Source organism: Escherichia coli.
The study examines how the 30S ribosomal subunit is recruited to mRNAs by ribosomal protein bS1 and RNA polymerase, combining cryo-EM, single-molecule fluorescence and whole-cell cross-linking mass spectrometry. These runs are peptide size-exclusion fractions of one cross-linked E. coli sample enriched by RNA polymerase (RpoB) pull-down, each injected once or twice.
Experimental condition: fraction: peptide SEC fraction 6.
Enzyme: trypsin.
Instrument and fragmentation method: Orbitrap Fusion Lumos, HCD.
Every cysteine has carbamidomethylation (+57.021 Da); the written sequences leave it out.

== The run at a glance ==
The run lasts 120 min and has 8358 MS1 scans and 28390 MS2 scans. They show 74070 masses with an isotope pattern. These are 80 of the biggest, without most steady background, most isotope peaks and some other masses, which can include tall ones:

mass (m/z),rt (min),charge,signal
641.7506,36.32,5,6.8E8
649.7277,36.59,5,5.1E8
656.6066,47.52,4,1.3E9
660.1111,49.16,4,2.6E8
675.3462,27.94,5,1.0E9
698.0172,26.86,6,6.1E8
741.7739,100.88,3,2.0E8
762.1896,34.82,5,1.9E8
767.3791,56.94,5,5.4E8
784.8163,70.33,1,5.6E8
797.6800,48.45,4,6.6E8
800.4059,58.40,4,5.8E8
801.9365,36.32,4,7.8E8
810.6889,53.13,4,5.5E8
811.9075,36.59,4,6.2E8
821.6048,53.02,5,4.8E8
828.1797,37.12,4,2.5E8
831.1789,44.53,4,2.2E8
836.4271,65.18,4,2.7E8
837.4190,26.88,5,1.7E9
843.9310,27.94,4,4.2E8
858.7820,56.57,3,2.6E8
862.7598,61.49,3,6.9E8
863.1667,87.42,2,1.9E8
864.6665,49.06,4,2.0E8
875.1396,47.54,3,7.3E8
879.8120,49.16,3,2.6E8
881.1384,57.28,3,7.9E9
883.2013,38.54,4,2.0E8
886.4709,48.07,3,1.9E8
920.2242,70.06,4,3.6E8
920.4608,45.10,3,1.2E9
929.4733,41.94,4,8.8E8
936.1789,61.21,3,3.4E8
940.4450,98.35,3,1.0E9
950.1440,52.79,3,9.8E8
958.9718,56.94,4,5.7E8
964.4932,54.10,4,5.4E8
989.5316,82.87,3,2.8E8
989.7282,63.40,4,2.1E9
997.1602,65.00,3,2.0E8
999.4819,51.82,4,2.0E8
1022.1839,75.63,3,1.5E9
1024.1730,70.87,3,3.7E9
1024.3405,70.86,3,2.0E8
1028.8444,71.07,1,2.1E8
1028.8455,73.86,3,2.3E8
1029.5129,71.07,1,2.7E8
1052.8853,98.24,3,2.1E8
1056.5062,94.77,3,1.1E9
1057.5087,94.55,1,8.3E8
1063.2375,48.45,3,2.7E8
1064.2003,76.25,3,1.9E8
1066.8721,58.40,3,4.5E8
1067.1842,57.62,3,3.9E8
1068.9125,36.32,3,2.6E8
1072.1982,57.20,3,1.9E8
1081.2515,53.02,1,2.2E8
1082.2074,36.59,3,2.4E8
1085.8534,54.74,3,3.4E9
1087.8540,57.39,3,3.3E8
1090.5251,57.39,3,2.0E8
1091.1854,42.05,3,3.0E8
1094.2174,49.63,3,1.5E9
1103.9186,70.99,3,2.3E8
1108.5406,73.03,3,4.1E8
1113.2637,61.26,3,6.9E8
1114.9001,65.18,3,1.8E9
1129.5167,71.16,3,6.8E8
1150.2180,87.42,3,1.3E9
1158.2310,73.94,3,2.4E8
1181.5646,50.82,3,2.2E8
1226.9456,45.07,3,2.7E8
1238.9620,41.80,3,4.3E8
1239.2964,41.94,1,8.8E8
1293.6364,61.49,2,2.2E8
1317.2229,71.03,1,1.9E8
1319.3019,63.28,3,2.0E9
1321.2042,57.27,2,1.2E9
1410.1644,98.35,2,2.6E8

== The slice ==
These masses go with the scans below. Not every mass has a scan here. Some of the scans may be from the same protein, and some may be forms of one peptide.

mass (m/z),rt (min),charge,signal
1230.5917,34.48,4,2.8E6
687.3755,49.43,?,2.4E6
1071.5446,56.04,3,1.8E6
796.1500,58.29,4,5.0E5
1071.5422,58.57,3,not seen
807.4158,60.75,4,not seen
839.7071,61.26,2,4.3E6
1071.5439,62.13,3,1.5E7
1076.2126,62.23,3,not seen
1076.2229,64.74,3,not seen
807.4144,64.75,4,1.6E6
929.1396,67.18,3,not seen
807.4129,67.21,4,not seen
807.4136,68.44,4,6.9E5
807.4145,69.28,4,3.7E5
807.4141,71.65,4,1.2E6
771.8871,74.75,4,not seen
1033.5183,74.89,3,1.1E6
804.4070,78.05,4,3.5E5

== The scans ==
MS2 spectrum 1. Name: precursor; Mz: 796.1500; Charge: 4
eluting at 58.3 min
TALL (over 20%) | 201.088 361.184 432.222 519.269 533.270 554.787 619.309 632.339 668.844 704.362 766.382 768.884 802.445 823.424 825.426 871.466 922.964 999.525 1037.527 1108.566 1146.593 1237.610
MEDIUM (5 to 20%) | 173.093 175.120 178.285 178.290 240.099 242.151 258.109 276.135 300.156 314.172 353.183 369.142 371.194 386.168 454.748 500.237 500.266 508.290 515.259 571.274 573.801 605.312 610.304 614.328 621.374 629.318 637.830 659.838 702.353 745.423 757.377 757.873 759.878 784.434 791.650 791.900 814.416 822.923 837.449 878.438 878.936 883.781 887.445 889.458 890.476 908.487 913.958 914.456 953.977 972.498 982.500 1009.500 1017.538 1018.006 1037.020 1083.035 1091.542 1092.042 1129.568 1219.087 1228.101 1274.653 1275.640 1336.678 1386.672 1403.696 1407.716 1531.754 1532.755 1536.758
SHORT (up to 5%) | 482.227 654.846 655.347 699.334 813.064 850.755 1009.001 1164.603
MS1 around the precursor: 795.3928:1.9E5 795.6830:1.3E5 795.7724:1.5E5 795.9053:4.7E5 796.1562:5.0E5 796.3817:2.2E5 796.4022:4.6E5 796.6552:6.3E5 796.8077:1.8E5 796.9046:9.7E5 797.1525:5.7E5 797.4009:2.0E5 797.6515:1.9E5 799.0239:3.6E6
Annotated peaks:
- y1+ +R, 175.120
- y3+ +GE, 361.184
- y4+ +A, 432.222
- y5+ +T, 533.270
- y6+ +V, 632.339
- y7+ +L, 745.423
- y8+ +G, 802.445
- y10+ +QS, 1017.538
- y11+ +F, 1164.603
- y12+ +Q[-17.0265], 1275.640
- y15++ +IQE, 823.424
- b4+, 508.290
- b5+ +I, 621.374
- b7+ +SE, 837.449
- b8+ +A, 908.487
- b8++, 454.748
- b9+ +E, 1037.527
- b9++, 519.269
- b10+ +A, 1108.566
- b10++, 554.787
- b11+ +E, 1237.610
- b11++, 619.309
- b12+ +V, 1336.678
- b12++, 668.844
- b13+ +A, 1407.716
- b13++, 704.362
- b14+ +E, 1536.758
- b14++, 768.884
- b15++ +I, 825.426
- b17++ +QE, 953.977
- b18++ +Q[-17.0265], 1009.500
- b19++ +F, 1083.035
- b22++ +QSG, 1219.087
- b22+++, 813.064
- b23+++ +L, 850.755
- b24+++ +V, 883.781
- y5-H2O+, 515.259
- y6-H2O+, 614.328
- y8-H2O+, 784.434
- y9-H2O+, 871.466
- y10-H2O+, 999.525
- y10-H2O++, 500.266
- y11-H2O+, 1146.593
- y11-H2O++, 573.801
- y12-H2O++, 629.318
- y13-H2O+, 1386.672
- y14-H2O++, 757.873
- y15-H2O++, 814.416
- y16-H2O++, 878.936
- y17-H2O++, 914.456
- b8-H2O+, 890.476
- b10-NH3+, 1091.542
- b11-H2O++, 610.304
- b12-H2O++, 659.838
- b14-H2O++, 759.878
- precursor-H2O++++, 791.650
- precursor-NH3++++, 791.900
- internal TA, 173.093
- internal EA, 201.088
- internal QE-H2O, 240.099
- internal IQ, 242.151
- internal QE, 258.109
- internal FQ, 276.135
- internal AEV, 300.156
- internal AEI, 314.172
- internal EIQ-H2O, 353.183
- internal QEQ[-17.0265], 369.142
- internal EIQ, 371.194
- internal IQEQ[-17.0265], 482.227
- internal EIQE, 500.237
Leading candidate: KHEIISEAEAEVAEIQEQ[-17.0265]FQSGLVTAGER
Certainty: medium, 70%
Also possible: none of these - very low, 30%
From: DNA-directed RNA polymerase subunit beta' (rpoC, P0A8T8), if the peptide is right

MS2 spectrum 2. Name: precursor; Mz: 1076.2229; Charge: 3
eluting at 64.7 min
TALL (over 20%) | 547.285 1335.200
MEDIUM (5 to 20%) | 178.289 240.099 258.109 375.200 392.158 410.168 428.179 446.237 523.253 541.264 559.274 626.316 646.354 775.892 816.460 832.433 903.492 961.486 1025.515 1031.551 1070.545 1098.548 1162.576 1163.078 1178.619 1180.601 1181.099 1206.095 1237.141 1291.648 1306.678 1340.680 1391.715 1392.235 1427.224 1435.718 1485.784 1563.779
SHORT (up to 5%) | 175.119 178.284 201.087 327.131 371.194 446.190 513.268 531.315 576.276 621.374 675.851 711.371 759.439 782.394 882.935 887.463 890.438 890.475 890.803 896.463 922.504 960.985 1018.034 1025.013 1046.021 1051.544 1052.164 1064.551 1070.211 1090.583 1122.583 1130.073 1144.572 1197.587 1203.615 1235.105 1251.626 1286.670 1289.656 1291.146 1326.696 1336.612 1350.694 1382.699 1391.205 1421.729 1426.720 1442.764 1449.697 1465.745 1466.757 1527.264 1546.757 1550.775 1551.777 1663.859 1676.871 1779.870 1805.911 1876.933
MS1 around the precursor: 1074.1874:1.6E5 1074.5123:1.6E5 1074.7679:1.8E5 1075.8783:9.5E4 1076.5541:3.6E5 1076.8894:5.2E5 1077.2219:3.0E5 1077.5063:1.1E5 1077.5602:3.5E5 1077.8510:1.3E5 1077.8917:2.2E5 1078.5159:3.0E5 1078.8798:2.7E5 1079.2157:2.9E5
Annotated peaks:
- y1+ +R, 175.119
- y3+ +GE[+14.0157], 375.200
- y4+ +A, 446.237
- y5+ +T, 547.285
- y6+ +V, 646.354
- y7+ +L, 759.439
- y8+ +G, 816.460
- y9+ +S, 903.492
- y10+ +Q, 1031.551
- y11+ +F, 1178.619
- y12+ +Q, 1306.678
- y13+ +E, 1435.718
- y14+ +Q, 1563.779
- y14++, 782.394
- y15+ +I, 1676.871
- y16+ +E, 1805.911
- y17+ +A, 1876.933
- b5+, 621.374
- b8+ +SE[+14.0157]A, 922.504
- b9+ +E, 1051.544
- b10+ +A, 1122.583
- b11+ +E, 1251.626
- b11++, 626.316
- b12+ +V, 1350.694
- b12++, 675.851
- b13+ +A, 1421.729
- b13++, 711.371
- b14+ +E, 1550.775
- b14++, 775.892
- b15+ +I, 1663.859
- b15++, 832.433
- b16++ +Q, 896.463
- b17++ +E, 960.985
- b18++ +Q, 1025.013
- b19++ +F, 1098.548
- b20++ +Q, 1162.576
- b21++ +S, 1206.095
- b23++ +GL, 1291.146
- b24++ +V, 1340.680
- b25++ +T, 1391.205
- b26++ +A, 1426.720
- y12-NH3+, 1289.656
- y14-NH3+, 1546.757
- b16-H2O++, 887.463
- b21-NH3++, 1197.587
- b25-NH3++, 1382.699
- precursor-H2O+++, 1070.211
- precursor-NH3+++, 1070.545
- internal AE, 201.087
- internal QE-H2O, 240.099
- internal QE, 258.109
- internal EIQ, 371.194
- b17++ iso1, 961.486
- b18++ iso1, 1025.515
- b20++ iso1, 1163.078
- b25++ iso1, 1391.715
- b26++ iso1, 1427.224
- b14+ iso1, 1551.777
Leading candidate: KHEIISE[+14.0157]AEAEVAEIQEQFQSGLVTAGE[+14.0157]R
Certainty: low, 55%
Also possible: KHEIISEAE[+14.0157]AEVAEIQEQFQSGLVTAGE[+14.0157]R - very low, 25%; KHE[+14.0157]IISEAEAEVAEIQEQFQSGLVTAGE[+14.0157]R - very low, 5%; none of these - very low, 15%
Localization is not certain.
From: DNA-directed RNA polymerase subunit beta' (rpoC, P0A8T8)

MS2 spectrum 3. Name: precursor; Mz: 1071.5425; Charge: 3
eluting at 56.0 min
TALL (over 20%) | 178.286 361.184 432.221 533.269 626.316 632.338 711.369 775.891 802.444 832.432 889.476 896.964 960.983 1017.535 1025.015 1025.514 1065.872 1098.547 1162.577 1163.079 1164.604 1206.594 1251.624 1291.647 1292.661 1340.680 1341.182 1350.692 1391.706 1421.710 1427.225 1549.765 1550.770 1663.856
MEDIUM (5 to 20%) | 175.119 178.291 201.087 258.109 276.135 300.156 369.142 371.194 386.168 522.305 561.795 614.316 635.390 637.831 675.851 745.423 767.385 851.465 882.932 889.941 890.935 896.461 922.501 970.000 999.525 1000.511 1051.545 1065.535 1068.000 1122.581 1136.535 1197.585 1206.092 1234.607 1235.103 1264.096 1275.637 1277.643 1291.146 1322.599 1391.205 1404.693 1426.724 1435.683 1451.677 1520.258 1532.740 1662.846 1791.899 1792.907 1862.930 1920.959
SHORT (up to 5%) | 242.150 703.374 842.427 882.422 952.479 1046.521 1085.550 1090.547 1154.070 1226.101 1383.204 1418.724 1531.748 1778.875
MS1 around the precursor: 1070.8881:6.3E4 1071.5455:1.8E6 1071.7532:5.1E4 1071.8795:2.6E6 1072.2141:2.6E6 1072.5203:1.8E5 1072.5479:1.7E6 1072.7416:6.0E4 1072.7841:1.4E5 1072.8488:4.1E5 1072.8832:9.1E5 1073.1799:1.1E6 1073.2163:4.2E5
Annotated peaks:
- y1+ +R, 175.119
- y3+ +GE, 361.184
- y4+ +A, 432.221
- y5+ +T, 533.269
- y6+ +V, 632.338
- y7+ +L, 745.423
- y8+ +G, 802.444
- y9+ +S, 889.476
- y10+ +Q, 1017.535
- y11+ +F, 1164.604
- y12+ +Q, 1292.661
- y14+ +QE, 1549.765
- y15+ +I, 1662.846
- y17+ +AE, 1862.930
- b4+, 522.305
- b5+ +I, 635.390
- b7+ +SE, 851.465
- b8+ +A, 922.501
- b9+ +E, 1051.545
- b10+ +A, 1122.581
- b10++, 561.795
- b11+ +E, 1251.624
- b11++, 626.316
- b12+ +V, 1350.692
- b12++, 675.851
- b13++ +A, 711.369
- b14+ +E, 1550.770
- b14++, 775.891
- b15+ +I, 1663.856
- b15++, 832.432
- b16++ +Q, 896.461
- b17+ +E, 1920.959
- b17++, 960.983
- b18++ +Q, 1025.015
- b19++ +F, 1098.547
- b20++ +Q, 1162.577
- b21++ +S, 1206.092
- b22++ +G, 1234.607
- b23++ +L, 1291.146
- b24++ +V, 1340.680
- b25++ +T, 1391.205
- b26++ +A, 1426.724
- y10-H2O+, 999.525
- y10-NH3+, 1000.511
- y12-NH3+, 1275.637
- y12-H2O++, 637.831
- y14-H2O+, 1531.748
- b13-NH3+, 1404.693
- b14-NH3++, 767.385
- b17-NH3++, 952.479
- b20-NH3++, 1154.070
- b21-NH3++, 1197.585
- b22-NH3++, 1226.101
- precursor-H2O+++, 1065.535
- precursor-NH3+++, 1065.872
- internal EA, 201.087
- internal IQ, 242.150
- internal QE, 258.109
- internal QF, 276.135
- internal AEV, 300.156
- internal EIQ, 371.194
- internal QEQ, 386.168
- b16++ iso1, 896.964
- b18++ iso1, 1025.514
- b20++ iso1, 1163.079
- b21++ iso1, 1206.594
- b22++ iso1, 1235.103
- b23++ iso1, 1291.647
- b24++ iso1, 1341.182
- b26++ iso1, 1427.225
Leading candidate: KHE[+14.0157]IISEAEAEVAEIQEQFQSGLVTAGER
Certainty: medium, 75%
Also possible: K[+14.0157]HEIISEAEAEVAEIQEQFQSGLVTAGER - very low, 10%; none of these - very low, 15%
Localization is not certain.
From: DNA-directed RNA polymerase subunit beta' (rpoC, P0A8T8)

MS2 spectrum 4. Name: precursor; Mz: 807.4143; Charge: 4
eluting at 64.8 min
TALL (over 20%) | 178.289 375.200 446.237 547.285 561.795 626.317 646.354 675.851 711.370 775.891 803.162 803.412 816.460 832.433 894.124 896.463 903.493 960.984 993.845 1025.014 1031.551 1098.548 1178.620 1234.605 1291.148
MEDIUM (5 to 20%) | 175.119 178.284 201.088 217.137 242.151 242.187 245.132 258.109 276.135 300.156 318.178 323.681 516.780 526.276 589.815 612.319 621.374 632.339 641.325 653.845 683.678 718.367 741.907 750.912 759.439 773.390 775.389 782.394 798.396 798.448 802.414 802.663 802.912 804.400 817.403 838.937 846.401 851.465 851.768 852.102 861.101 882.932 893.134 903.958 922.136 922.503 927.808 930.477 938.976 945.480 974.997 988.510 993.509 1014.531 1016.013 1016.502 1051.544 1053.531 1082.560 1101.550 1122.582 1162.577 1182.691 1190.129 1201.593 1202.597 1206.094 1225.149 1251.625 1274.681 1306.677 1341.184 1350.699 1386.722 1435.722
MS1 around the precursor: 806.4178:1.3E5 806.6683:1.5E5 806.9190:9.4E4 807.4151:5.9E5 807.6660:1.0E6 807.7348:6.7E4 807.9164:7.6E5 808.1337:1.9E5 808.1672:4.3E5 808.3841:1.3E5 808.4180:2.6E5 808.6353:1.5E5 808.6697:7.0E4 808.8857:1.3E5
Annotated peaks:
- y1+ +R, 175.119
- y2+ +E[+14.0157], 318.178
- y3+ +G, 375.200
- y4+ +A, 446.237
- y5+ +T, 547.285
- y6+ +V, 646.354
- y6++, 323.681
- y7+ +L, 759.439
- y8+ +G, 816.460
- y9+ +S, 903.493
- y10+ +Q, 1031.551
- y11+ +F, 1178.620
- y11++, 589.815
- y12+ +Q, 1306.677
- y12++, 653.845
- y13+ +E, 1435.722
- y13++, 718.367
- y14++ +Q, 782.394
- y15++ +I, 838.937
- y17++ +AE, 938.976
- y18++ +V, 988.510
- b5+, 621.374
- b7+ +SE[+14.0157], 851.465
- b8+ +A, 922.503
- b9+ +E, 1051.544
- b9++, 526.276
- b10+ +A, 1122.582
- b10++, 561.795
- b11+ +E, 1251.625
- b11++, 626.317
- b12+ +V, 1350.699
- b12++, 675.851
- b13++ +A, 711.370
- b14++ +E, 775.891
- b15++ +I, 832.433
- b16++ +Q, 896.463
- b17++ +E, 960.984
- b18++ +Q, 1025.014
- b18+++, 683.678
- b19++ +F, 1098.548
- b20++ +Q, 1162.577
- b20+++, 775.389
- b21++ +S, 1206.094
- b21+++, 804.400
- b22++ +G, 1234.605
- b23++ +L, 1291.148
- b23+++, 861.101
- b24+++ +V, 894.124
- b25+++ +T, 927.808
- y8-H2O+, 798.448
- y10-NH3+, 1014.531
- y14-H2O++, 773.390
- b18-H2O++, 1016.013
- b18-NH3++, 1016.502
- precursor-H2O++++, 802.912
- precursor-NH3++++, 803.162
- internal AE, 201.088
- internal IQ, 242.151
- internal QE, 258.109
- internal QF, 276.135
- internal AEV, 300.156
- precursor-NH3++++ iso1, 803.412
Leading candidate: KHEIISE[+14.0157]AEAEVAEIQEQFQSGLVTAGE[+14.0157]R
Certainty: medium, 70%
Also possible: KHE[+14.0157]IISEAEAEVAEIQEQFQSGLVTAGE[+14.0157]R - very low, 10%; none of these - very low, 20%
Localization is not certain.
From: DNA-directed RNA polymerase subunit beta' (rpoC, P0A8T8), if the peptide is right

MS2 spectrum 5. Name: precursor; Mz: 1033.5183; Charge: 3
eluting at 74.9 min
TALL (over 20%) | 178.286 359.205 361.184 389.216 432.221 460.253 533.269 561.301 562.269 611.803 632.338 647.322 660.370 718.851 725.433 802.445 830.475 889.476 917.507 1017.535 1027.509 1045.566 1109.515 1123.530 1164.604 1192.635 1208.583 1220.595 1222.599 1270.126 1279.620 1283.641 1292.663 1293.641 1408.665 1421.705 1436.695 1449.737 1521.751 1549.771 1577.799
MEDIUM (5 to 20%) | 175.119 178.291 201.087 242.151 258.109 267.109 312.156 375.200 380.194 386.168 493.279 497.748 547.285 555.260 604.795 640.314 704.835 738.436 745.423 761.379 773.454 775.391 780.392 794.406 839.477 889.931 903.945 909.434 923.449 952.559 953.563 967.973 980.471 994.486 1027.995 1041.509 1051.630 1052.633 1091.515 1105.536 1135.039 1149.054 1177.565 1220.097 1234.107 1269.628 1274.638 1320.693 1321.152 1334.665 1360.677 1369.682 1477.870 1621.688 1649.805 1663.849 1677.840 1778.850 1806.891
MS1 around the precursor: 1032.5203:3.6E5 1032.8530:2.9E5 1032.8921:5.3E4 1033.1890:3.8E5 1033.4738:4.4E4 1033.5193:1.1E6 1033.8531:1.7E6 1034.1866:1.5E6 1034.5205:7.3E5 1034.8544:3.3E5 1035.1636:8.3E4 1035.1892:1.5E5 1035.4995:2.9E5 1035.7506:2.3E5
Annotated peaks:
- y1+ +R, 175.119
- y3+ +GE, 361.184
- y4+ +A, 432.221
- y5+ +T, 533.269
- y6+ +V, 632.338
- y7+ +L, 745.423
- y8+ +G, 802.445
- y9+ +S, 889.476
- y10+ +Q, 1017.535
- y11+ +F, 1164.604
- y12+ +Q, 1292.663
- y13+ +E, 1421.705
- b2+ +HE, 267.109
- b3+ +I, 380.194
- b4+ +I, 493.279
- b7+ +SE[+14.0157]A, 794.406
- b8+ +E, 923.449
- b9+ +A, 994.486
- b9++, 497.748
- b10+ +E, 1123.530
- b10++, 562.269
- b11+ +V, 1222.599
- b11++, 611.803
- b12+ +A, 1293.641
- b12++, 647.322
- b13+ +E[+14.0157], 1436.695
- b13++, 718.851
- b14+ +I, 1549.771
- b14++, 775.391
- b15+ +Q, 1677.840
- b16+ +E, 1806.891
- b16++, 903.945
- b17++ +Q, 967.973
- b18++ +F, 1041.509
- b19++ +Q, 1105.536
- b20++ +S, 1149.054
- b21++ +G, 1177.565
- b22++ +L, 1234.107
- b23++ +V, 1283.641
- b25++ +TA, 1369.682
- b25-H2O++, 1360.677
- precursor-H2O+++, 1027.509
- internal AE, 201.087
- internal IQ, 242.151
- internal QE, 258.109
- internal QEQ, 386.168
Leading candidate: HEIISE[+14.0157]AEAEVAE[+14.0157]IQEQFQSGLVTAGER
Certainty: low, 55%
Also possible: HEIISEAE[+14.0157]AEVAE[+14.0157]IQEQFQSGLVTAGER - very low, 25%; none of these - very low, 20%
Localization is not certain.
From: DNA-directed RNA polymerase subunit beta' (rpoC, P0A8T8), if the peptide is right

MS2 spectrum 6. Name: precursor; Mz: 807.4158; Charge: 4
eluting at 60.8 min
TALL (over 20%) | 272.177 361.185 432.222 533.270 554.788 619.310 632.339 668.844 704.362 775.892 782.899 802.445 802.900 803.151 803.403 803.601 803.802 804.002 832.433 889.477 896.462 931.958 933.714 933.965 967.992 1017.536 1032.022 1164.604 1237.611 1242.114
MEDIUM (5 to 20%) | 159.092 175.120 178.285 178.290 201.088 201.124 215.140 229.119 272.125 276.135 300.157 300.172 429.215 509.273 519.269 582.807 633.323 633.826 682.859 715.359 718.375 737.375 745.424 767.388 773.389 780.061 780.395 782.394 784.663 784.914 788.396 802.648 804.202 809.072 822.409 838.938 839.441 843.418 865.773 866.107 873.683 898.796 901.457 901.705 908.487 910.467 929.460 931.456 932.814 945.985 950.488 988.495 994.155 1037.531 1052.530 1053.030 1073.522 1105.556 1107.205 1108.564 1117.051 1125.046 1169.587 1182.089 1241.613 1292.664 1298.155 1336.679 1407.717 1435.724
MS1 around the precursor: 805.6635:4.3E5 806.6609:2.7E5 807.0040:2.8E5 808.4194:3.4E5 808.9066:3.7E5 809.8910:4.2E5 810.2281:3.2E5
Annotated peaks:
- y1+ +R, 175.120
- y3+ +GE, 361.185
- y4+ +A, 432.222
- y5+ +T, 533.270
- y6+ +V, 632.339
- y7+ +L, 745.424
- y8+ +G, 802.445
- y9+ +S, 889.477
- y10+ +Q, 1017.536
- y10++, 509.273
- y11+ +F, 1164.604
- y11++, 582.807
- y12+ +Q, 1292.664
- y13+ +E[+14.0157], 1435.724
- y14++ +Q, 782.394
- y15++ +I, 838.938
- y16++ +E[+14.0157], 910.467
- y17++ +A, 945.985
- b8+, 908.487
- b9+ +E, 1037.531
- b9++, 519.269
- b10+ +A, 1108.564
- b10++, 554.788
- b11+ +E, 1237.611
- b11++, 619.310
- b12+ +V, 1336.679
- b12++, 668.844
- b13+ +A, 1407.717
- b13++, 704.362
- b14++ +E[+14.0157], 775.892
- b15++ +I, 832.433
- b16++ +Q, 896.462
- b17++ +E[+14.0157], 967.992
- b18++ +Q, 1032.022
- b19++ +F, 1105.556
- b19+++, 737.375
- b20++ +Q, 1169.587
- b20+++, 780.061
- b21+++ +S, 809.072
- b22++ +G, 1241.613
- b23++ +L, 1298.155
- b23+++, 865.773
- b24+++ +V, 898.796
- y14-H2O++, 773.389
- y16-H2O++, 901.457
- precursor-NH3++++, 803.151
- internal EA, 201.088
- internal IS, 201.124
- internal EV, 229.119
- internal QE[+14.0157], 272.125
- internal QF, 276.135
- internal AEV, 300.157
- b20+++ iso1, 780.395
- y14++ iso1, 782.899
- precursor-NH3++++ iso1, 803.403
- y15++ iso1, 839.441
- b23+++ iso1, 866.107
- b22++ iso1, 1242.114
Leading candidate: KHEIISEAEAEVAE[+14.0157]IQE[+14.0157]QFQSGLVTAGER
Certainty: fairly high, 90%
From: DNA-directed RNA polymerase subunit beta' (rpoC, P0A8T8)

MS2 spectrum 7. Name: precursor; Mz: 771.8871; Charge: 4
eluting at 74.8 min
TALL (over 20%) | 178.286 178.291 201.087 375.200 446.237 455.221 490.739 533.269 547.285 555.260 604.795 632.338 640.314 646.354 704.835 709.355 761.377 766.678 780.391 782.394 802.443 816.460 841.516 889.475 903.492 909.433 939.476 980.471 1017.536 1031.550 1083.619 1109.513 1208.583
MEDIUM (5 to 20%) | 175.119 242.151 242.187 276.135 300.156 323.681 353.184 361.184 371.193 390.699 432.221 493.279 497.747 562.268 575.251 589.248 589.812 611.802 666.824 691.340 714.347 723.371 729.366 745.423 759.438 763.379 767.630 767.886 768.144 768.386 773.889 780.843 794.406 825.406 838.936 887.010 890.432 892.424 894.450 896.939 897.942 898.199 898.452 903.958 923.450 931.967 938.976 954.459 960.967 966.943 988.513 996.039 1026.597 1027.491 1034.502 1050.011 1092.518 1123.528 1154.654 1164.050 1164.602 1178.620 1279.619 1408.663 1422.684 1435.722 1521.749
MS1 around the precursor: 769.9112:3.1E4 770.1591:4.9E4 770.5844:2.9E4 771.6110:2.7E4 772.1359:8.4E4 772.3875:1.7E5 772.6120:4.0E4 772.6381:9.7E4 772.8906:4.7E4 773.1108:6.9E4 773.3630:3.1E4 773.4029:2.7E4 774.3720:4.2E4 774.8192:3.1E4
Against scan 6, the neutral mass is about 142.11 Da lighter. The peaks in common include that scan's y1+, y13+, y14++ and y15++. Moved by the same mass, divided by the ion's charge: that scan's b14++ to 704.835 (b13++ here), b15++ to 761.377 (b14++ here), b16++ to 825.406 (b15++ here).
Annotated peaks:
- y1+ +R, 175.119
- y3+ +GE[+14.0157], 375.200
- y4+ +A, 446.237
- y5+ +T, 547.285
- y6+ +V, 646.354
- y6++, 323.681
- y7+ +L, 759.438
- y8+ +G, 816.460
- y9+ +S, 903.492
- y10+ +Q, 1031.550
- y11+ +F, 1178.620
- y11++, 589.812
- y13+ +EQ, 1435.722
- y14++ +Q, 782.394
- y15++ +I, 838.936
- y17++ +AE, 938.976
- y18++ +V, 988.513
- b4+, 493.279
- b6+ +SE, 709.355
- b7+ +A, 780.391
- b7++, 390.699
- b8+ +E, 909.433
- b8++, 455.221
- b9+ +A, 980.471
- b9++, 490.739
- b10+ +E, 1109.513
- b10++, 555.260
- b11+ +V, 1208.583
- b11++, 604.795
- b12+ +A, 1279.619
- b12++, 640.314
- b13+ +E, 1408.663
- b13++, 704.835
- b14+ +I, 1521.749
- b14++, 761.377
- b15++ +Q, 825.406
- b18++ +EQF, 1027.491
- y16-H2O++, 894.450
- b6-H2O+, 691.340
- precursor-NH3++++, 767.630
- internal EA, 201.087
- internal IQ, 242.151
- internal QF, 276.135
- internal AEV, 300.156
- internal EIQ-H2O, 353.184
- internal EIQ, 371.193
- precursor-NH3++++ iso1, 767.886
- precursor-NH3++++ iso2, 768.144
Leading candidate: HEIISEAEAEVAEIQEQFQSGLVTAGE[+14.0157]R
Certainty: low, 60%
Also possible: HEIISEAEAEVAEIQE[+14.0157]QFQSGLVTAGER - very low, 20%; none of these - very low, 20%
Localization is not certain.
From: DNA-directed RNA polymerase subunit beta' (rpoC, P0A8T8)

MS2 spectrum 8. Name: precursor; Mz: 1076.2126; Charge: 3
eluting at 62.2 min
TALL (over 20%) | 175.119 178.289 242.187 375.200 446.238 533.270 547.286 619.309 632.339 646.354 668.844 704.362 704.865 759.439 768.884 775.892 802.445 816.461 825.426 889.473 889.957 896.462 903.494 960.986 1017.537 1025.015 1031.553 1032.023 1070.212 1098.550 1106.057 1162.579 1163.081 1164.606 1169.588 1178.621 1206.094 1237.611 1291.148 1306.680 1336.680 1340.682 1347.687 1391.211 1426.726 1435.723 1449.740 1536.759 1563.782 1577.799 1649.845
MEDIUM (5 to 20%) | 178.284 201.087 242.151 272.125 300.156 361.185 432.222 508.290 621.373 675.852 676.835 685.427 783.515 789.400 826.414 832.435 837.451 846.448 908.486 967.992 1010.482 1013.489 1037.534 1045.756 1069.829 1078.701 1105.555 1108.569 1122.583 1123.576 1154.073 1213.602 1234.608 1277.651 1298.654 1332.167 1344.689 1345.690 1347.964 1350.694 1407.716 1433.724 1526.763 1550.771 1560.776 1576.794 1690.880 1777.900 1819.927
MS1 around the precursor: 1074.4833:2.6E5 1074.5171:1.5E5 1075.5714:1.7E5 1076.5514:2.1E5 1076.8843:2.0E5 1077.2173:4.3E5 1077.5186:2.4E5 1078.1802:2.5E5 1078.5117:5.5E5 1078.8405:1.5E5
Same neutral mass as scan 6, at another charge. A modification may sit on another residue here, which would move the fragments between the two sites. Recurring here: that scan's b10+, b11+, b11++, b12+, b12++, b13+, b13++ and y1+.
Annotated peaks:
- y1+ +R, 175.119
- y3+ +GE[+14.0157], 375.200
- y4+ +A, 446.238
- y5+ +T, 547.286
- y6+ +V, 646.354
- y7+ +L, 759.439
- y8+ +G, 816.461
- y9+ +S, 903.494
- y10+ +Q, 1031.553
- y11+ +F, 1178.621
- y12+ +Q, 1306.680
- y13+ +E[+14.0157], 1449.740
- y14+ +Q, 1577.799
- y14++, 789.400
- y15+ +I, 1690.880
- y16+ +E, 1819.927
- b4+, 508.290
- b5+ +I, 621.373
- b7+ +SE, 837.451
- b8+ +A, 908.486
- b9+ +E, 1037.534
- b10+ +A, 1108.569
- b11+ +E, 1237.611
- b11++, 619.309
- b12+ +V, 1336.680
- b12++, 668.844
- b13+ +A, 1407.716
- b13++, 704.362
- b14+ +E, 1536.759
- b14++, 768.884
- b15+ +I, 1649.845
- b15++, 825.426
- b16+ +Q, 1777.900
- b17++ +E[+14.0157], 960.986
- b18++ +Q, 1025.015
- b19++ +F, 1098.550
- b20++ +Q, 1162.579
- b21++ +S, 1206.094
- b22++ +G, 1234.608
- b23++ +L, 1291.148
- b24++ +V, 1340.682
- b25++ +T, 1391.211
- b26++ +A, 1426.726
- b28++ +GE[+14.0157], 1526.763
- y14-NH3+, 1560.776
- b20-NH3++, 1154.073
- b24-NH3++, 1332.167
- precursor-H2O+++, 1070.212
- internal EA, 201.087
- internal IQ, 242.151
- internal QE[+14.0157], 272.125
- internal AEV, 300.156
- b13++ iso1, 704.865
- b20++ iso1, 1163.081
Leading candidate: KHEIISEAEAEVAEIQE[+14.0157]QFQSGLVTAGE[+14.0157]R
Certainty: fairly high, 85%
Also possible: none of these - very low, 15%
From: DNA-directed RNA polymerase subunit beta' (rpoC, P0A8T8)

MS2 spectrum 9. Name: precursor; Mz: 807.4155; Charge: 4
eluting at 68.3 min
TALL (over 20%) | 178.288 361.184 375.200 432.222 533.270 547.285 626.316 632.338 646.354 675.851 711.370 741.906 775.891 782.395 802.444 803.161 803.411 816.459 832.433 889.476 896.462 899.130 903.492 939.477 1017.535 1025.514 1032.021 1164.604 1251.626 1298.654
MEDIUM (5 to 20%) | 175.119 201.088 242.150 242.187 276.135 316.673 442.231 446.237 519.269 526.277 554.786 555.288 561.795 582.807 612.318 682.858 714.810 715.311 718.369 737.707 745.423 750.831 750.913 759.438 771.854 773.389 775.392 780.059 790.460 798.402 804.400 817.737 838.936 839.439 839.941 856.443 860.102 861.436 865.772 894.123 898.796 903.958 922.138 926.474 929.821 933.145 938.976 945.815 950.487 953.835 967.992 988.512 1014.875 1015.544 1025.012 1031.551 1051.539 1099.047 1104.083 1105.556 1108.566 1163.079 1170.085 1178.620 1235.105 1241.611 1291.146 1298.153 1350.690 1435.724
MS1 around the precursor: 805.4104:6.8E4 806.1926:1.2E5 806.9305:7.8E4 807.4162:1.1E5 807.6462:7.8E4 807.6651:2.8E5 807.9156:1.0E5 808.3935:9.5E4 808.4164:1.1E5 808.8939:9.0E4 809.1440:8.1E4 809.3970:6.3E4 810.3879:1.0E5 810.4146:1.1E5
Annotated peaks:
- y1+ +R, 175.119
- y3+ +GE, 361.184
- y4+ +A, 432.222
- y5+ +T, 533.270
- y6+ +V, 632.338
- y6++, 316.673
- y7+ +L, 745.423
- y8+ +G, 802.444
- y9+ +S, 889.476
- y10+ +Q, 1017.535
- y11+ +F, 1164.604
- y11++, 582.807
- y13+ +E[+14.0157]Q, 1435.724
- y13++, 718.369
- y14++ +Q, 782.395
- y15++ +I, 838.936
- y17++ +AE, 938.976
- y18++ +V, 988.512
- y28++++, 775.392
- b9++, 519.269
- b10+ +A, 1108.566
- b10++, 554.786
- b11+ +E[+14.0157], 1251.626
- b11++, 626.316
- b12+ +V, 1350.690
- b12++, 675.851
- b13++ +A, 711.370
- b14++ +E, 775.891
- b15++ +I, 832.433
- b15+++, 555.288
- b16++ +Q, 896.462
- b17++ +E[+14.0157], 967.992
- b18++ +Q, 1032.021
- b19++ +F, 1105.556
- b20+++ +Q, 780.059
- b22++ +SG, 1241.611
- b23++ +L, 1298.153
- b23+++, 865.772
- b24+++ +V, 898.796
- y14-H2O++, 773.389
- b8-NH3++, 446.237
- precursor-NH3++++, 803.161
- internal EA, 201.088
- internal IQ, 242.150
- internal QF, 276.135
- internal AEIQ, 442.231
- precursor-NH3++++ iso1, 803.411
- y15++ iso1, 839.439
- y15++ iso2, 839.941
- b24+++ iso1, 899.130
- y17++ iso1, 939.477
- b23++ iso1, 1298.654
Leading candidate: KHEIISEAEAE[+14.0157]VAEIQE[+14.0157]QFQSGLVTAGER
Certainty: very low, 35%
Also possible: KHE[+14.0157]IISEAEAEVAEIQE[+14.0157]QFQSGLVTAGER - very low, 15%; KHEIISEAE[+14.0157]AEVAEIQE[+14.0157]QFQSGLVTAGER - very low, 15%; KHEIISE[+14.0157]AEAEVAEIQE[+14.0157]QFQSGLVTAGER - very low, 15%; none of these - very low, 20%
Localization is not certain.
From: DNA-directed RNA polymerase subunit beta' (rpoC, P0A8T8)

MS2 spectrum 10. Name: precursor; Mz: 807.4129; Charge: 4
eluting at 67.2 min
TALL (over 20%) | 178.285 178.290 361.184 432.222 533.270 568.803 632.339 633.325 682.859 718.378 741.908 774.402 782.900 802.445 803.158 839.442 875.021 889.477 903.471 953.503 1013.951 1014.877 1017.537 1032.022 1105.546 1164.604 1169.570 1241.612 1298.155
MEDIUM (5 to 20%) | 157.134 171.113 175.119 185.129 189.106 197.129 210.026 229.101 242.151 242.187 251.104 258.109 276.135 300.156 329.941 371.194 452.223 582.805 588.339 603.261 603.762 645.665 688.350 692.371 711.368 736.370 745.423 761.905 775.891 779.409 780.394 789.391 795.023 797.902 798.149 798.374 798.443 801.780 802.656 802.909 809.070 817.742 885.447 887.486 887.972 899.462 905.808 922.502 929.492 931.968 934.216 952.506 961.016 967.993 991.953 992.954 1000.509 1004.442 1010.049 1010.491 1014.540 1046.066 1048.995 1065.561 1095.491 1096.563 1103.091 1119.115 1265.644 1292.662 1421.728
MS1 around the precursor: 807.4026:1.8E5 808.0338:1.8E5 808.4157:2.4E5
Annotated peaks:
- y1+ +R, 175.119
- y3+ +GE, 361.184
- y4+ +A, 432.222
- y5+ +T, 533.270
- y6+ +V, 632.339
- y7+ +L, 745.423
- y8+ +G, 802.445
- y9+ +S, 889.477
- y10+ +Q, 1017.537
- y11+ +F, 1164.604
- y11++, 582.805
- y12+ +Q, 1292.662
- y17++, 931.968
- b8+, 922.502
- b9+ +E[+14.0157], 1065.561
- b10++ +A, 568.803
- b11+ +E, 1265.644
- b11++, 633.325
- b12++ +V, 682.859
- b13++ +A, 718.378
- b14++ +E, 782.900
- b15++ +I, 839.442
- b16++ +Q, 903.471
- b17++ +E, 967.993
- b17+++, 645.665
- b18++ +Q, 1032.022
- b18+++, 688.350
- b19++ +F, 1105.546
- b21+++ +QS, 809.070
- b22++ +G, 1241.612
- b23++ +L, 1298.155
- y10-NH3+, 1000.509
- precursor-H2O++++, 802.909
- precursor-NH3++++, 803.158
- internal VA, 171.113
- internal IQ, 242.151
- internal QE, 258.109
- internal QF, 276.135
- internal AEV, 300.156
- internal EIQ, 371.194
Leading candidate: KHEIISE[+14.0157]AE[+14.0157]AEVAEIQEQFQSGLVTAGER
Certainty: low, 40%
Also possible: KHE[+14.0157]IISEAE[+14.0157]AEVAEIQEQFQSGLVTAGER - low, 40%; K[+14.0157]HEIISEAE[+14.0157]AEVAEIQEQFQSGLVTAGER - very low, 5%; none of these - very low, 15%
Localization is not certain.
From: DNA-directed RNA polymerase subunit beta' (rpoC, P0A8T8), if the peptide is right

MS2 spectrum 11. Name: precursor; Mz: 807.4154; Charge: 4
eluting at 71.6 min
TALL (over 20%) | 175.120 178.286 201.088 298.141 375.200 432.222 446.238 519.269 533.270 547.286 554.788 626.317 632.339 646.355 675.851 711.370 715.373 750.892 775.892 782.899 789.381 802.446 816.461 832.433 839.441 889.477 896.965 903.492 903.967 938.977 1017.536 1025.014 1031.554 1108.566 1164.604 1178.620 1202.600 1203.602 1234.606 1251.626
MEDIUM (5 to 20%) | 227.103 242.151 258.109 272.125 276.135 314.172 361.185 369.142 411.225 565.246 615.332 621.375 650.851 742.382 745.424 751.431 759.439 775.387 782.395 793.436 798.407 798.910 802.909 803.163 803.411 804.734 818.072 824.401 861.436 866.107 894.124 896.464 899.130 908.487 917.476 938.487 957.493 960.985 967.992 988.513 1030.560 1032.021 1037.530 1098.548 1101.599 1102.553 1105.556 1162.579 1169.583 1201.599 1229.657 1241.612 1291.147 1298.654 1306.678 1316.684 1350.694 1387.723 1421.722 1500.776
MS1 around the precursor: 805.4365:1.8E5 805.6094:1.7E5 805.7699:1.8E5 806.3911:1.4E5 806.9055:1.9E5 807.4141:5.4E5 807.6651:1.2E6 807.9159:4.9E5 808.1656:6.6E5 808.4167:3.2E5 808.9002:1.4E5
Same precursor as scan 6, but 11 min later. A modification may sit on another residue here, which would move the fragments between the two sites. Shared peaks include that scan's b9++, b10+, b10++, b14++, b15++, b16++, y1+ and y14++.
Annotated peaks:
- y1+ +R, 175.120
- y3+ +GE[+14.0157], 375.200
- y4+ +A, 446.238
- y5+ +T, 547.286
- y6+ +V, 646.355
- y7+ +L, 759.439
- y8+ +G, 816.461
- y9+ +S, 903.492
- y10+ +Q, 1031.554
- y11+ +F, 1178.620
- y12+ +Q, 1306.678
- y14++ +QE, 782.395
- y17++ +AEI, 938.977
- y18++ +V, 988.513
- b5+, 621.375
- b8+ +SEA, 908.487
- b9+ +E, 1037.530
- b9++, 519.269
- b10+ +A, 1108.566
- b10++, 554.788
- b11+ +E[+14.0157], 1251.626
- b11++, 626.317
- b12+ +V, 1350.694
- b12++, 675.851
- b13+ +A, 1421.722
- b13++, 711.370
- b14++ +E, 775.892
- b15++ +I, 832.433
- b16++ +Q, 896.464
- b17++ +E, 960.985
- b18++ +Q, 1025.014
- b19++ +F, 1098.548
- b20++ +Q, 1162.579
- b20+++, 775.387
- b22++ +SG, 1234.606
- b23++ +L, 1291.147
- b24+++ +V, 894.124
- precursor-H2O++++, 802.909
- precursor-NH3++++, 803.163
- internal EA, 201.088
- internal IQ, 242.151
- internal QE, 258.109
- internal AEA, 272.125
- internal QF, 276.135
- internal AE[+14.0157]V, 314.172
- precursor-NH3++++ iso1, 803.411
- b16++ iso1, 896.965
Leading candidate: KHEIISEAEAE[+14.0157]VAEIQEQFQSGLVTAGE[+14.0157]R
Certainty: fairly high, 90%
From: DNA-directed RNA polymerase subunit beta' (rpoC, P0A8T8)

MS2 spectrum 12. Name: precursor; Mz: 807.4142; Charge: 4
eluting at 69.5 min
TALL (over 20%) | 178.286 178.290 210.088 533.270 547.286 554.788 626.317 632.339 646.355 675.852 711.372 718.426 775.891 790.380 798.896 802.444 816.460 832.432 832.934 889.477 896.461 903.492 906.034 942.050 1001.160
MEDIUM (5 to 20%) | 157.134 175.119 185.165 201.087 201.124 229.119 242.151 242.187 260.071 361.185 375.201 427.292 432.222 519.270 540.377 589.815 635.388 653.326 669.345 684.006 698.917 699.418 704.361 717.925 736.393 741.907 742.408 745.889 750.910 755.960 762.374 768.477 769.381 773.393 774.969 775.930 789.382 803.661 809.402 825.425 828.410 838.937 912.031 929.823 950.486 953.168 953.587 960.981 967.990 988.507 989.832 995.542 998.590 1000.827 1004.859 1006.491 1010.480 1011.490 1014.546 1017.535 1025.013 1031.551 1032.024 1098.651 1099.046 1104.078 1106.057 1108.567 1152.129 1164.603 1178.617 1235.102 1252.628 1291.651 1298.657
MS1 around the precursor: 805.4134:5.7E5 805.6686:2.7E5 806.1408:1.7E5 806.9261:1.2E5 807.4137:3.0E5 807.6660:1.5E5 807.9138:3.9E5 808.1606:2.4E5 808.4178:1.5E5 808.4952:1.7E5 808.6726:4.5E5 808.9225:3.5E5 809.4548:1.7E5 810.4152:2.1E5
Same precursor as scan 11, but 2 min earlier. A modification may sit on another residue here, which would move the fragments between the two sites. Shared peaks include scan 11's b11++, b12++, b13++, b14++, b15++, b16++, y1+ and y18++.
Annotated peaks:
- y1+ +R, 175.119
- y3+ +GE, 361.185
- y4+ +A, 432.222
- y5+ +T, 533.270
- y6+ +V, 632.339
- y8+ +GL, 802.444
- y9+ +S, 889.477
- y10+ +Q, 1017.535
- y11+ +F, 1164.603
- y15++, 838.937
- y18++ +VAE, 988.507
- b9++, 519.270
- b10+ +A, 1108.567
- b10++, 554.788
- b11++ +E[+14.0157], 626.317
- b12++ +V, 675.852
- b13++ +A, 711.372
- b14++ +E, 775.891
- b15++ +I, 832.432
- b16++ +Q, 896.461
- b17++ +E[+14.0157], 967.990
- b18++ +Q, 1032.024
- y14-H2O++, 773.393
- b15++ iso1, 832.934
Leading candidate: KHEIISEAEAE[+14.0157]VAEIQE[+14.0157]QFQSGLVTAGER
Certainty: medium, 80%
Also possible: none of these - very low, 20%
From: DNA-directed RNA polymerase subunit beta' (rpoC, P0A8T8), if the peptide is right

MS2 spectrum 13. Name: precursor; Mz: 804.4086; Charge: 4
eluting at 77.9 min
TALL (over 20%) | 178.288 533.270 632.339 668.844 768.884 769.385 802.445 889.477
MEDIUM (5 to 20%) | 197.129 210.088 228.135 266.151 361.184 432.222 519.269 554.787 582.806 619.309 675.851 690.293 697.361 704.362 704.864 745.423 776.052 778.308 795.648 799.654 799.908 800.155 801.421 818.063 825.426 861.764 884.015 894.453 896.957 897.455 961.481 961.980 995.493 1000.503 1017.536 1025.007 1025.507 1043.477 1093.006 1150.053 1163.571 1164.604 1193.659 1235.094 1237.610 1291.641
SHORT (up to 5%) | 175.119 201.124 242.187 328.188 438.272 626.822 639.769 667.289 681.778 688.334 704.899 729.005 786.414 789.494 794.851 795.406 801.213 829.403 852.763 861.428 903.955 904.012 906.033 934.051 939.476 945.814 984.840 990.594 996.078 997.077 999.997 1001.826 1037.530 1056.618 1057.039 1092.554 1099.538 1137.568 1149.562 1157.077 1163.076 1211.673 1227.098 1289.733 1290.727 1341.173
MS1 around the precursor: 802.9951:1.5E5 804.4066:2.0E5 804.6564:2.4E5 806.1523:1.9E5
Annotated peaks: no assignments
Leading candidate: unidentified

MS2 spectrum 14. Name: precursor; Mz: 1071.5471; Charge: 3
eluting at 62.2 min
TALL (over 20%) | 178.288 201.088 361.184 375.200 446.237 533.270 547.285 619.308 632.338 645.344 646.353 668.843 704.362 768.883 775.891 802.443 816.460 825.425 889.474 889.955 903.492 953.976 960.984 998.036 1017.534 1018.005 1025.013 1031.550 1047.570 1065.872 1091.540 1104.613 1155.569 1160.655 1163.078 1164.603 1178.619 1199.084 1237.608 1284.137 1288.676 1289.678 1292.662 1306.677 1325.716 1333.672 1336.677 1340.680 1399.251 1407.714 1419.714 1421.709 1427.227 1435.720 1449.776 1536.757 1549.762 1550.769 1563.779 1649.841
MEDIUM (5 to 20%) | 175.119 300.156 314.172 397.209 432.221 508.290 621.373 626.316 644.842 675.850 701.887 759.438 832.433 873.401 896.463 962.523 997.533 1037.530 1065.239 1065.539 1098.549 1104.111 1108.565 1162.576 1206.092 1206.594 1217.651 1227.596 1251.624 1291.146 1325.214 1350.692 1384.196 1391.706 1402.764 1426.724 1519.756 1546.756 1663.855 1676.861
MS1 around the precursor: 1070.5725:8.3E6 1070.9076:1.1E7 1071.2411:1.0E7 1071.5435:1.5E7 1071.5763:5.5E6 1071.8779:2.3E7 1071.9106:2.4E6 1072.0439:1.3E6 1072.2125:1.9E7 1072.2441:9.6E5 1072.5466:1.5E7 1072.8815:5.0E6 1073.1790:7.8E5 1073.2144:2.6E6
Relative to scan 8, this peptide measures about 14.00 Da lighter. The peaks in common include scan 8's y5+, y6+, y7+, y8+, y9+, y10+, y11+ and y12+. Moved by the same mass, divided by the ion's charge: that scan's b17++ to 953.976, b18++ to 1018.005, b19++ to 1091.540, b20++ to 1155.569, b21++ to 1199.084.
Annotated peaks:
- y1+ +R, 175.119
- y3+ +GE[+14.0157], 375.200
- y4+ +A, 446.237
- y5+ +T, 547.285
- y6+ +V, 646.353
- y7+ +L, 759.438
- y8+ +G, 816.460
- y9+ +S, 903.492
- y10+ +Q, 1031.550
- y11+ +F, 1178.619
- y12+ +Q, 1306.677
- y13+ +E, 1435.720
- y14+ +Q, 1563.779
- y15+ +I, 1676.861
- b4+, 508.290
- b5+ +I, 621.373
- b9+, 1037.530
- b10+ +A, 1108.565
- b11+ +E, 1237.608
- b11++, 619.308
- b12+ +V, 1336.677
- b12++, 668.843
- b13+ +A, 1407.714
- b13++, 704.362
- b14+ +E, 1536.757
- b14++, 768.883
- b15+ +I, 1649.841
- b15++, 825.425
- b17++ +QE, 953.976
- b18++ +Q, 1018.005
- b19++ +F, 1091.540
- b20++ +Q, 1155.569
- b21++ +S, 1199.084
- b22++ +G, 1227.596
- b23++ +L, 1284.137
- b24++ +V, 1333.672
- b25++ +T, 1384.196
- b26++ +A, 1419.714
- b28++ +GE[+14.0157], 1519.756
- y12-H2O+, 1288.676
- y12-H2O++, 644.842
- y14-NH3+, 1546.756
- precursor-H2O+++, 1065.539
- precursor-NH3+++, 1065.872
- internal EA, 201.088
- internal AEV, 300.156
- internal AEI, 314.172
- y12-H2O++ iso1, 645.344
- y12-H2O+ iso1, 1289.678
Leading candidate: KHEIISEAEAEVAEIQEQFQSGLVTAGE[+14.0157]R
Certainty: medium, 80%
Also possible: none of these - very low, 20%
From: DNA-directed RNA polymerase subunit beta' (rpoC, P0A8T8), if the peptide is right

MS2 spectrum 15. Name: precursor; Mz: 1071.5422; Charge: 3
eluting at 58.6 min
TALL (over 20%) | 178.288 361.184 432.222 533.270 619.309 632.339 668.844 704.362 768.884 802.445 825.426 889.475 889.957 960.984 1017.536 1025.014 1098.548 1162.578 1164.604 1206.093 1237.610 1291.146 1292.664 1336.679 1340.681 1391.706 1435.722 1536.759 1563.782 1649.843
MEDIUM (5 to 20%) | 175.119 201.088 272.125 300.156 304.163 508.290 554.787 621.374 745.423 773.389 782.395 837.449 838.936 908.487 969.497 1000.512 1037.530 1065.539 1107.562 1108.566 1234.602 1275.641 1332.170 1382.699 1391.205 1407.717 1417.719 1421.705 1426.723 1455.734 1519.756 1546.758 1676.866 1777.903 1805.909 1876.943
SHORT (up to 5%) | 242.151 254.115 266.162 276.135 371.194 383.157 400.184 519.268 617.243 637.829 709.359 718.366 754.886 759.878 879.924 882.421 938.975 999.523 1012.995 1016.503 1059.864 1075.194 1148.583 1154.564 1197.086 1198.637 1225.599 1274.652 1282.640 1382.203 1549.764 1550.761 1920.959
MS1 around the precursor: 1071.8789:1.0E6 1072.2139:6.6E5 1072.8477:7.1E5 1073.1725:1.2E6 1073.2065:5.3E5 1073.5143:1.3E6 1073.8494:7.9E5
Against scan 8, the neutral mass is about 14.01 Da lighter. Shared peaks include scan 8's b20++, b21++, b22++, b23++, b24++, b25++, b26++ and y1+. Shifted by that mass, divided by the ion's charge: scan 8's b28++ to 1519.756, y3+ to 361.184, y4+ to 432.222, y5+ to 533.270, y6+ to 632.339.
Annotated peaks:
- y1+ +R, 175.119
- y2+ +E, 304.163
- y3+ +G, 361.184
- y4+ +A, 432.222
- y5+ +T, 533.270
- y6+ +V, 632.339
- y7+ +L, 745.423
- y8+ +G, 802.445
- y9+ +S, 889.475
- y10+ +Q, 1017.536
- y11+ +F, 1164.604
- y12+ +Q, 1292.664
- y13+ +E[+14.0157], 1435.722
- y13++, 718.366
- y14+ +Q, 1563.782
- y14++, 782.395
- y15+ +I, 1676.866
- y15++, 838.936
- y16+ +E, 1805.909
- y17+ +A, 1876.943
- y17++, 938.975
- b2+ +KH, 266.162
- b4+ +EI, 508.290
- b5+ +I, 621.374
- b7+ +SE, 837.449
- b8+ +A, 908.487
- b9+ +E, 1037.530
- b9++, 519.268
- b10+ +A, 1108.566
- b10++, 554.787
- b11+ +E, 1237.610
- b11++, 619.309
- b12+ +V, 1336.679
- b12++, 668.844
- b13+ +A, 1407.717
- b13++, 704.362
- b14+ +E, 1536.759
- b14++, 768.884
- b15+ +I, 1649.843
- b15++, 825.426
- b16+ +Q, 1777.903
- b17+ +E[+14.0157], 1920.959
- b17++, 960.984
- b18++ +Q, 1025.014
- b19++ +F, 1098.548
- b20++ +Q, 1162.578
- b21++ +S, 1206.093
- b22++ +G, 1234.602
- b23++ +L, 1291.146
- b24++ +V, 1340.681
- b25++ +T, 1391.205
- b26++ +A, 1426.723
- b28++ +GE, 1519.756
- y10-H2O+, 999.523
- y10-NH3+, 1000.512
- y12-H2O+, 1274.652
- y12-NH3+, 1275.641
- y12-H2O++, 637.829
- y13-H2O+, 1417.719
- y13-H2O++, 709.359
- y14-NH3+, 1546.758
- y14-H2O++, 773.389
- b14-H2O++, 759.878
- b18-NH3++, 1016.503
- b21-H2O++, 1197.086
- b22-H2O++, 1225.599
- b23-NH3++, 1282.640
- b24-NH3++, 1332.170
- b25-H2O++, 1382.203
- b25-NH3++, 1382.699
- precursor-H2O+++, 1065.539
- internal EA, 201.088
- internal IQ, 242.151
- internal QE[+14.0157]-H2O, 254.115
- internal QE[+14.0157], 272.125
- internal QF, 276.135
- internal AEV, 300.156
- internal EIQ, 371.194
- internal QE[+14.0157]Q, 400.184
- b25++ iso1, 1391.706
Leading candidate: KHEIISEAEAEVAEIQE[+14.0157]QFQSGLVTAGER
Certainty: fairly high, 90%
From: DNA-directed RNA polymerase subunit beta' (rpoC, P0A8T8)

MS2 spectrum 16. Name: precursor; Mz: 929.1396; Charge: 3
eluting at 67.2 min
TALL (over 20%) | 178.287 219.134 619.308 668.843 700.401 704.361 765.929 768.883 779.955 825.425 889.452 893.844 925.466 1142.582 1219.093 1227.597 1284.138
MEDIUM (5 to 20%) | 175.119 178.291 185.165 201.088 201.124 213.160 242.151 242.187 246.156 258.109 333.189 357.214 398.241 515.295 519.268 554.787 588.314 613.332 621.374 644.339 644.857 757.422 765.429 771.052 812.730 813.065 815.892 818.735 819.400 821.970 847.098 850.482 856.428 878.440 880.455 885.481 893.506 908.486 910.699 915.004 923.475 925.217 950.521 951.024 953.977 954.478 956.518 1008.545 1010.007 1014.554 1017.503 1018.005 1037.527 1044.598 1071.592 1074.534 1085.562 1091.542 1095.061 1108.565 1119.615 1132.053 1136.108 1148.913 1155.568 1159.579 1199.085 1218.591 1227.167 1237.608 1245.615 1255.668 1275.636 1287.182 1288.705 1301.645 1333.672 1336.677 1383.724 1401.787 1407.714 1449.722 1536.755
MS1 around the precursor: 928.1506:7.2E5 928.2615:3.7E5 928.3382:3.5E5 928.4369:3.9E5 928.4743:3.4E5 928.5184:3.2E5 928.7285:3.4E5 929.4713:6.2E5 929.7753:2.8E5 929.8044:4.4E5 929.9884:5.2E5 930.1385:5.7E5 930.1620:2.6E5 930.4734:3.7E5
Relative to scan 15, this peptide measures about 427.21 Da lighter. The peaks in common include scan 15's b11++, b12+, b12++, b13+, b13++, b14+, b14++ and b15++. Shifted by that mass: that scan's y17+ to 1449.722 (y13+ here).
Annotated peaks:
- y2+ +VT, 219.134
- y13+, 1449.722
- b5+, 621.374
- b8+ +SEA, 908.486
- b9+ +E, 1037.527
- b9++, 519.268
- b10+ +A, 1108.565
- b10++, 554.787
- b11+ +E, 1237.608
- b11++, 619.308
- b12+ +V, 1336.677
- b12++, 668.843
- b13+ +A, 1407.714
- b13++, 704.361
- b14+ +E, 1536.755
- b14++, 768.883
- b15++ +I, 825.425
- b16++ +Q, 889.452
- b17++ +E, 953.977
- b18++ +Q, 1018.005
- b19++ +F, 1091.542
- b20++ +Q, 1155.568
- b21++ +S, 1199.085
- b22++ +G, 1227.597
- b23++ +L, 1284.138
- b24++ +V, 1333.672
- y2-H2O+, 201.124
- b16-H2O++, 880.455
- b22-H2O++, 1218.591
- b22-NH3++, 1219.093
- b23-NH3++, 1275.636
- internal LV-CO, 185.165
- internal EA, 201.088
- internal LV, 213.160
- internal IQ, 242.151
- internal QE, 258.109
- internal SGLV, 357.214
- b17++ iso1, 954.478
Leading candidate: KHEIISEAEAEVAEIQEQFQSGLVT
Certainty: high, 99%
From: DNA-directed RNA polymerase subunit beta' (rpoC, P0A8T8)

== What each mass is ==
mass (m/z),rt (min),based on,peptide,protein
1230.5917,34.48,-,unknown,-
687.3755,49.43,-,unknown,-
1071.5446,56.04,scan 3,KHE[+14.0157]IISEAEAEVAEIQEQFQSGLVTAGER (site uncertain),rpoC
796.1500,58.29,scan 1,KHEIISEAEAEVAEIQEQ[-17.0265]FQSGLVTAGER (uncertain),"rpoC, if the peptide is right"
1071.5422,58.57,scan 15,KHEIISEAEAEVAEIQE[+14.0157]QFQSGLVTAGER,rpoC
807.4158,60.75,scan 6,KHEIISEAEAEVAE[+14.0157]IQE[+14.0157]QFQSGLVTAGER,rpoC
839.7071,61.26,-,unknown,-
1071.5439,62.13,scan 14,KHEIISEAEAEVAEIQEQFQSGLVTAGE[+14.0157]R (uncertain),"rpoC, if the peptide is right"
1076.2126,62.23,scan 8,KHEIISEAEAEVAEIQE[+14.0157]QFQSGLVTAGE[+14.0157]R,rpoC
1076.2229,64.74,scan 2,KHEIISE[+14.0157]AEAEVAEIQEQFQSGLVTAGE[+14.0157]R (site uncertain),rpoC
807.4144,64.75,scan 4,KHEIISE[+14.0157]AEAEVAEIQEQFQSGLVTAGE[+14.0157]R (uncertain),"rpoC, if the peptide is right"
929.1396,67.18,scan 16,KHEIISEAEAEVAEIQEQFQSGLVT,rpoC
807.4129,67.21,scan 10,KHEIISE[+14.0157]AE[+14.0157]AEVAEIQEQFQSGLVTAGER (only a guess),"rpoC, if the peptide is right"
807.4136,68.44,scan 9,KHEIISEAEAE[+14.0157]VAEIQE[+14.0157]QFQSGLVTAGER (site uncertain),rpoC
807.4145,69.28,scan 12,KHEIISEAEAE[+14.0157]VAEIQE[+14.0157]QFQSGLVTAGER (uncertain),"rpoC, if the peptide is right"
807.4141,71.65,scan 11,KHEIISEAEAE[+14.0157]VAEIQEQFQSGLVTAGE[+14.0157]R,rpoC
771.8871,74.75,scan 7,HEIISEAEAEVAEIQEQFQSGLVTAGE[+14.0157]R (site uncertain),rpoC
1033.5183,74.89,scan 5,HEIISE[+14.0157]AEAEVAE[+14.0157]IQEQFQSGLVTAGER (uncertain),"rpoC, if the peptide is right"
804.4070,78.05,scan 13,unknown,-

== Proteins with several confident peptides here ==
- Scans 2, 3, 6, 7, 8, 9, 11, 15 and 16: 3 peptides of DNA-directed RNA polymerase subunit beta' (rpoC, P0A8T8). These scans cover residues 650-678 of its 1407 residues. Scans 1, 4, 5, 10, 12 and 14 may belong here too.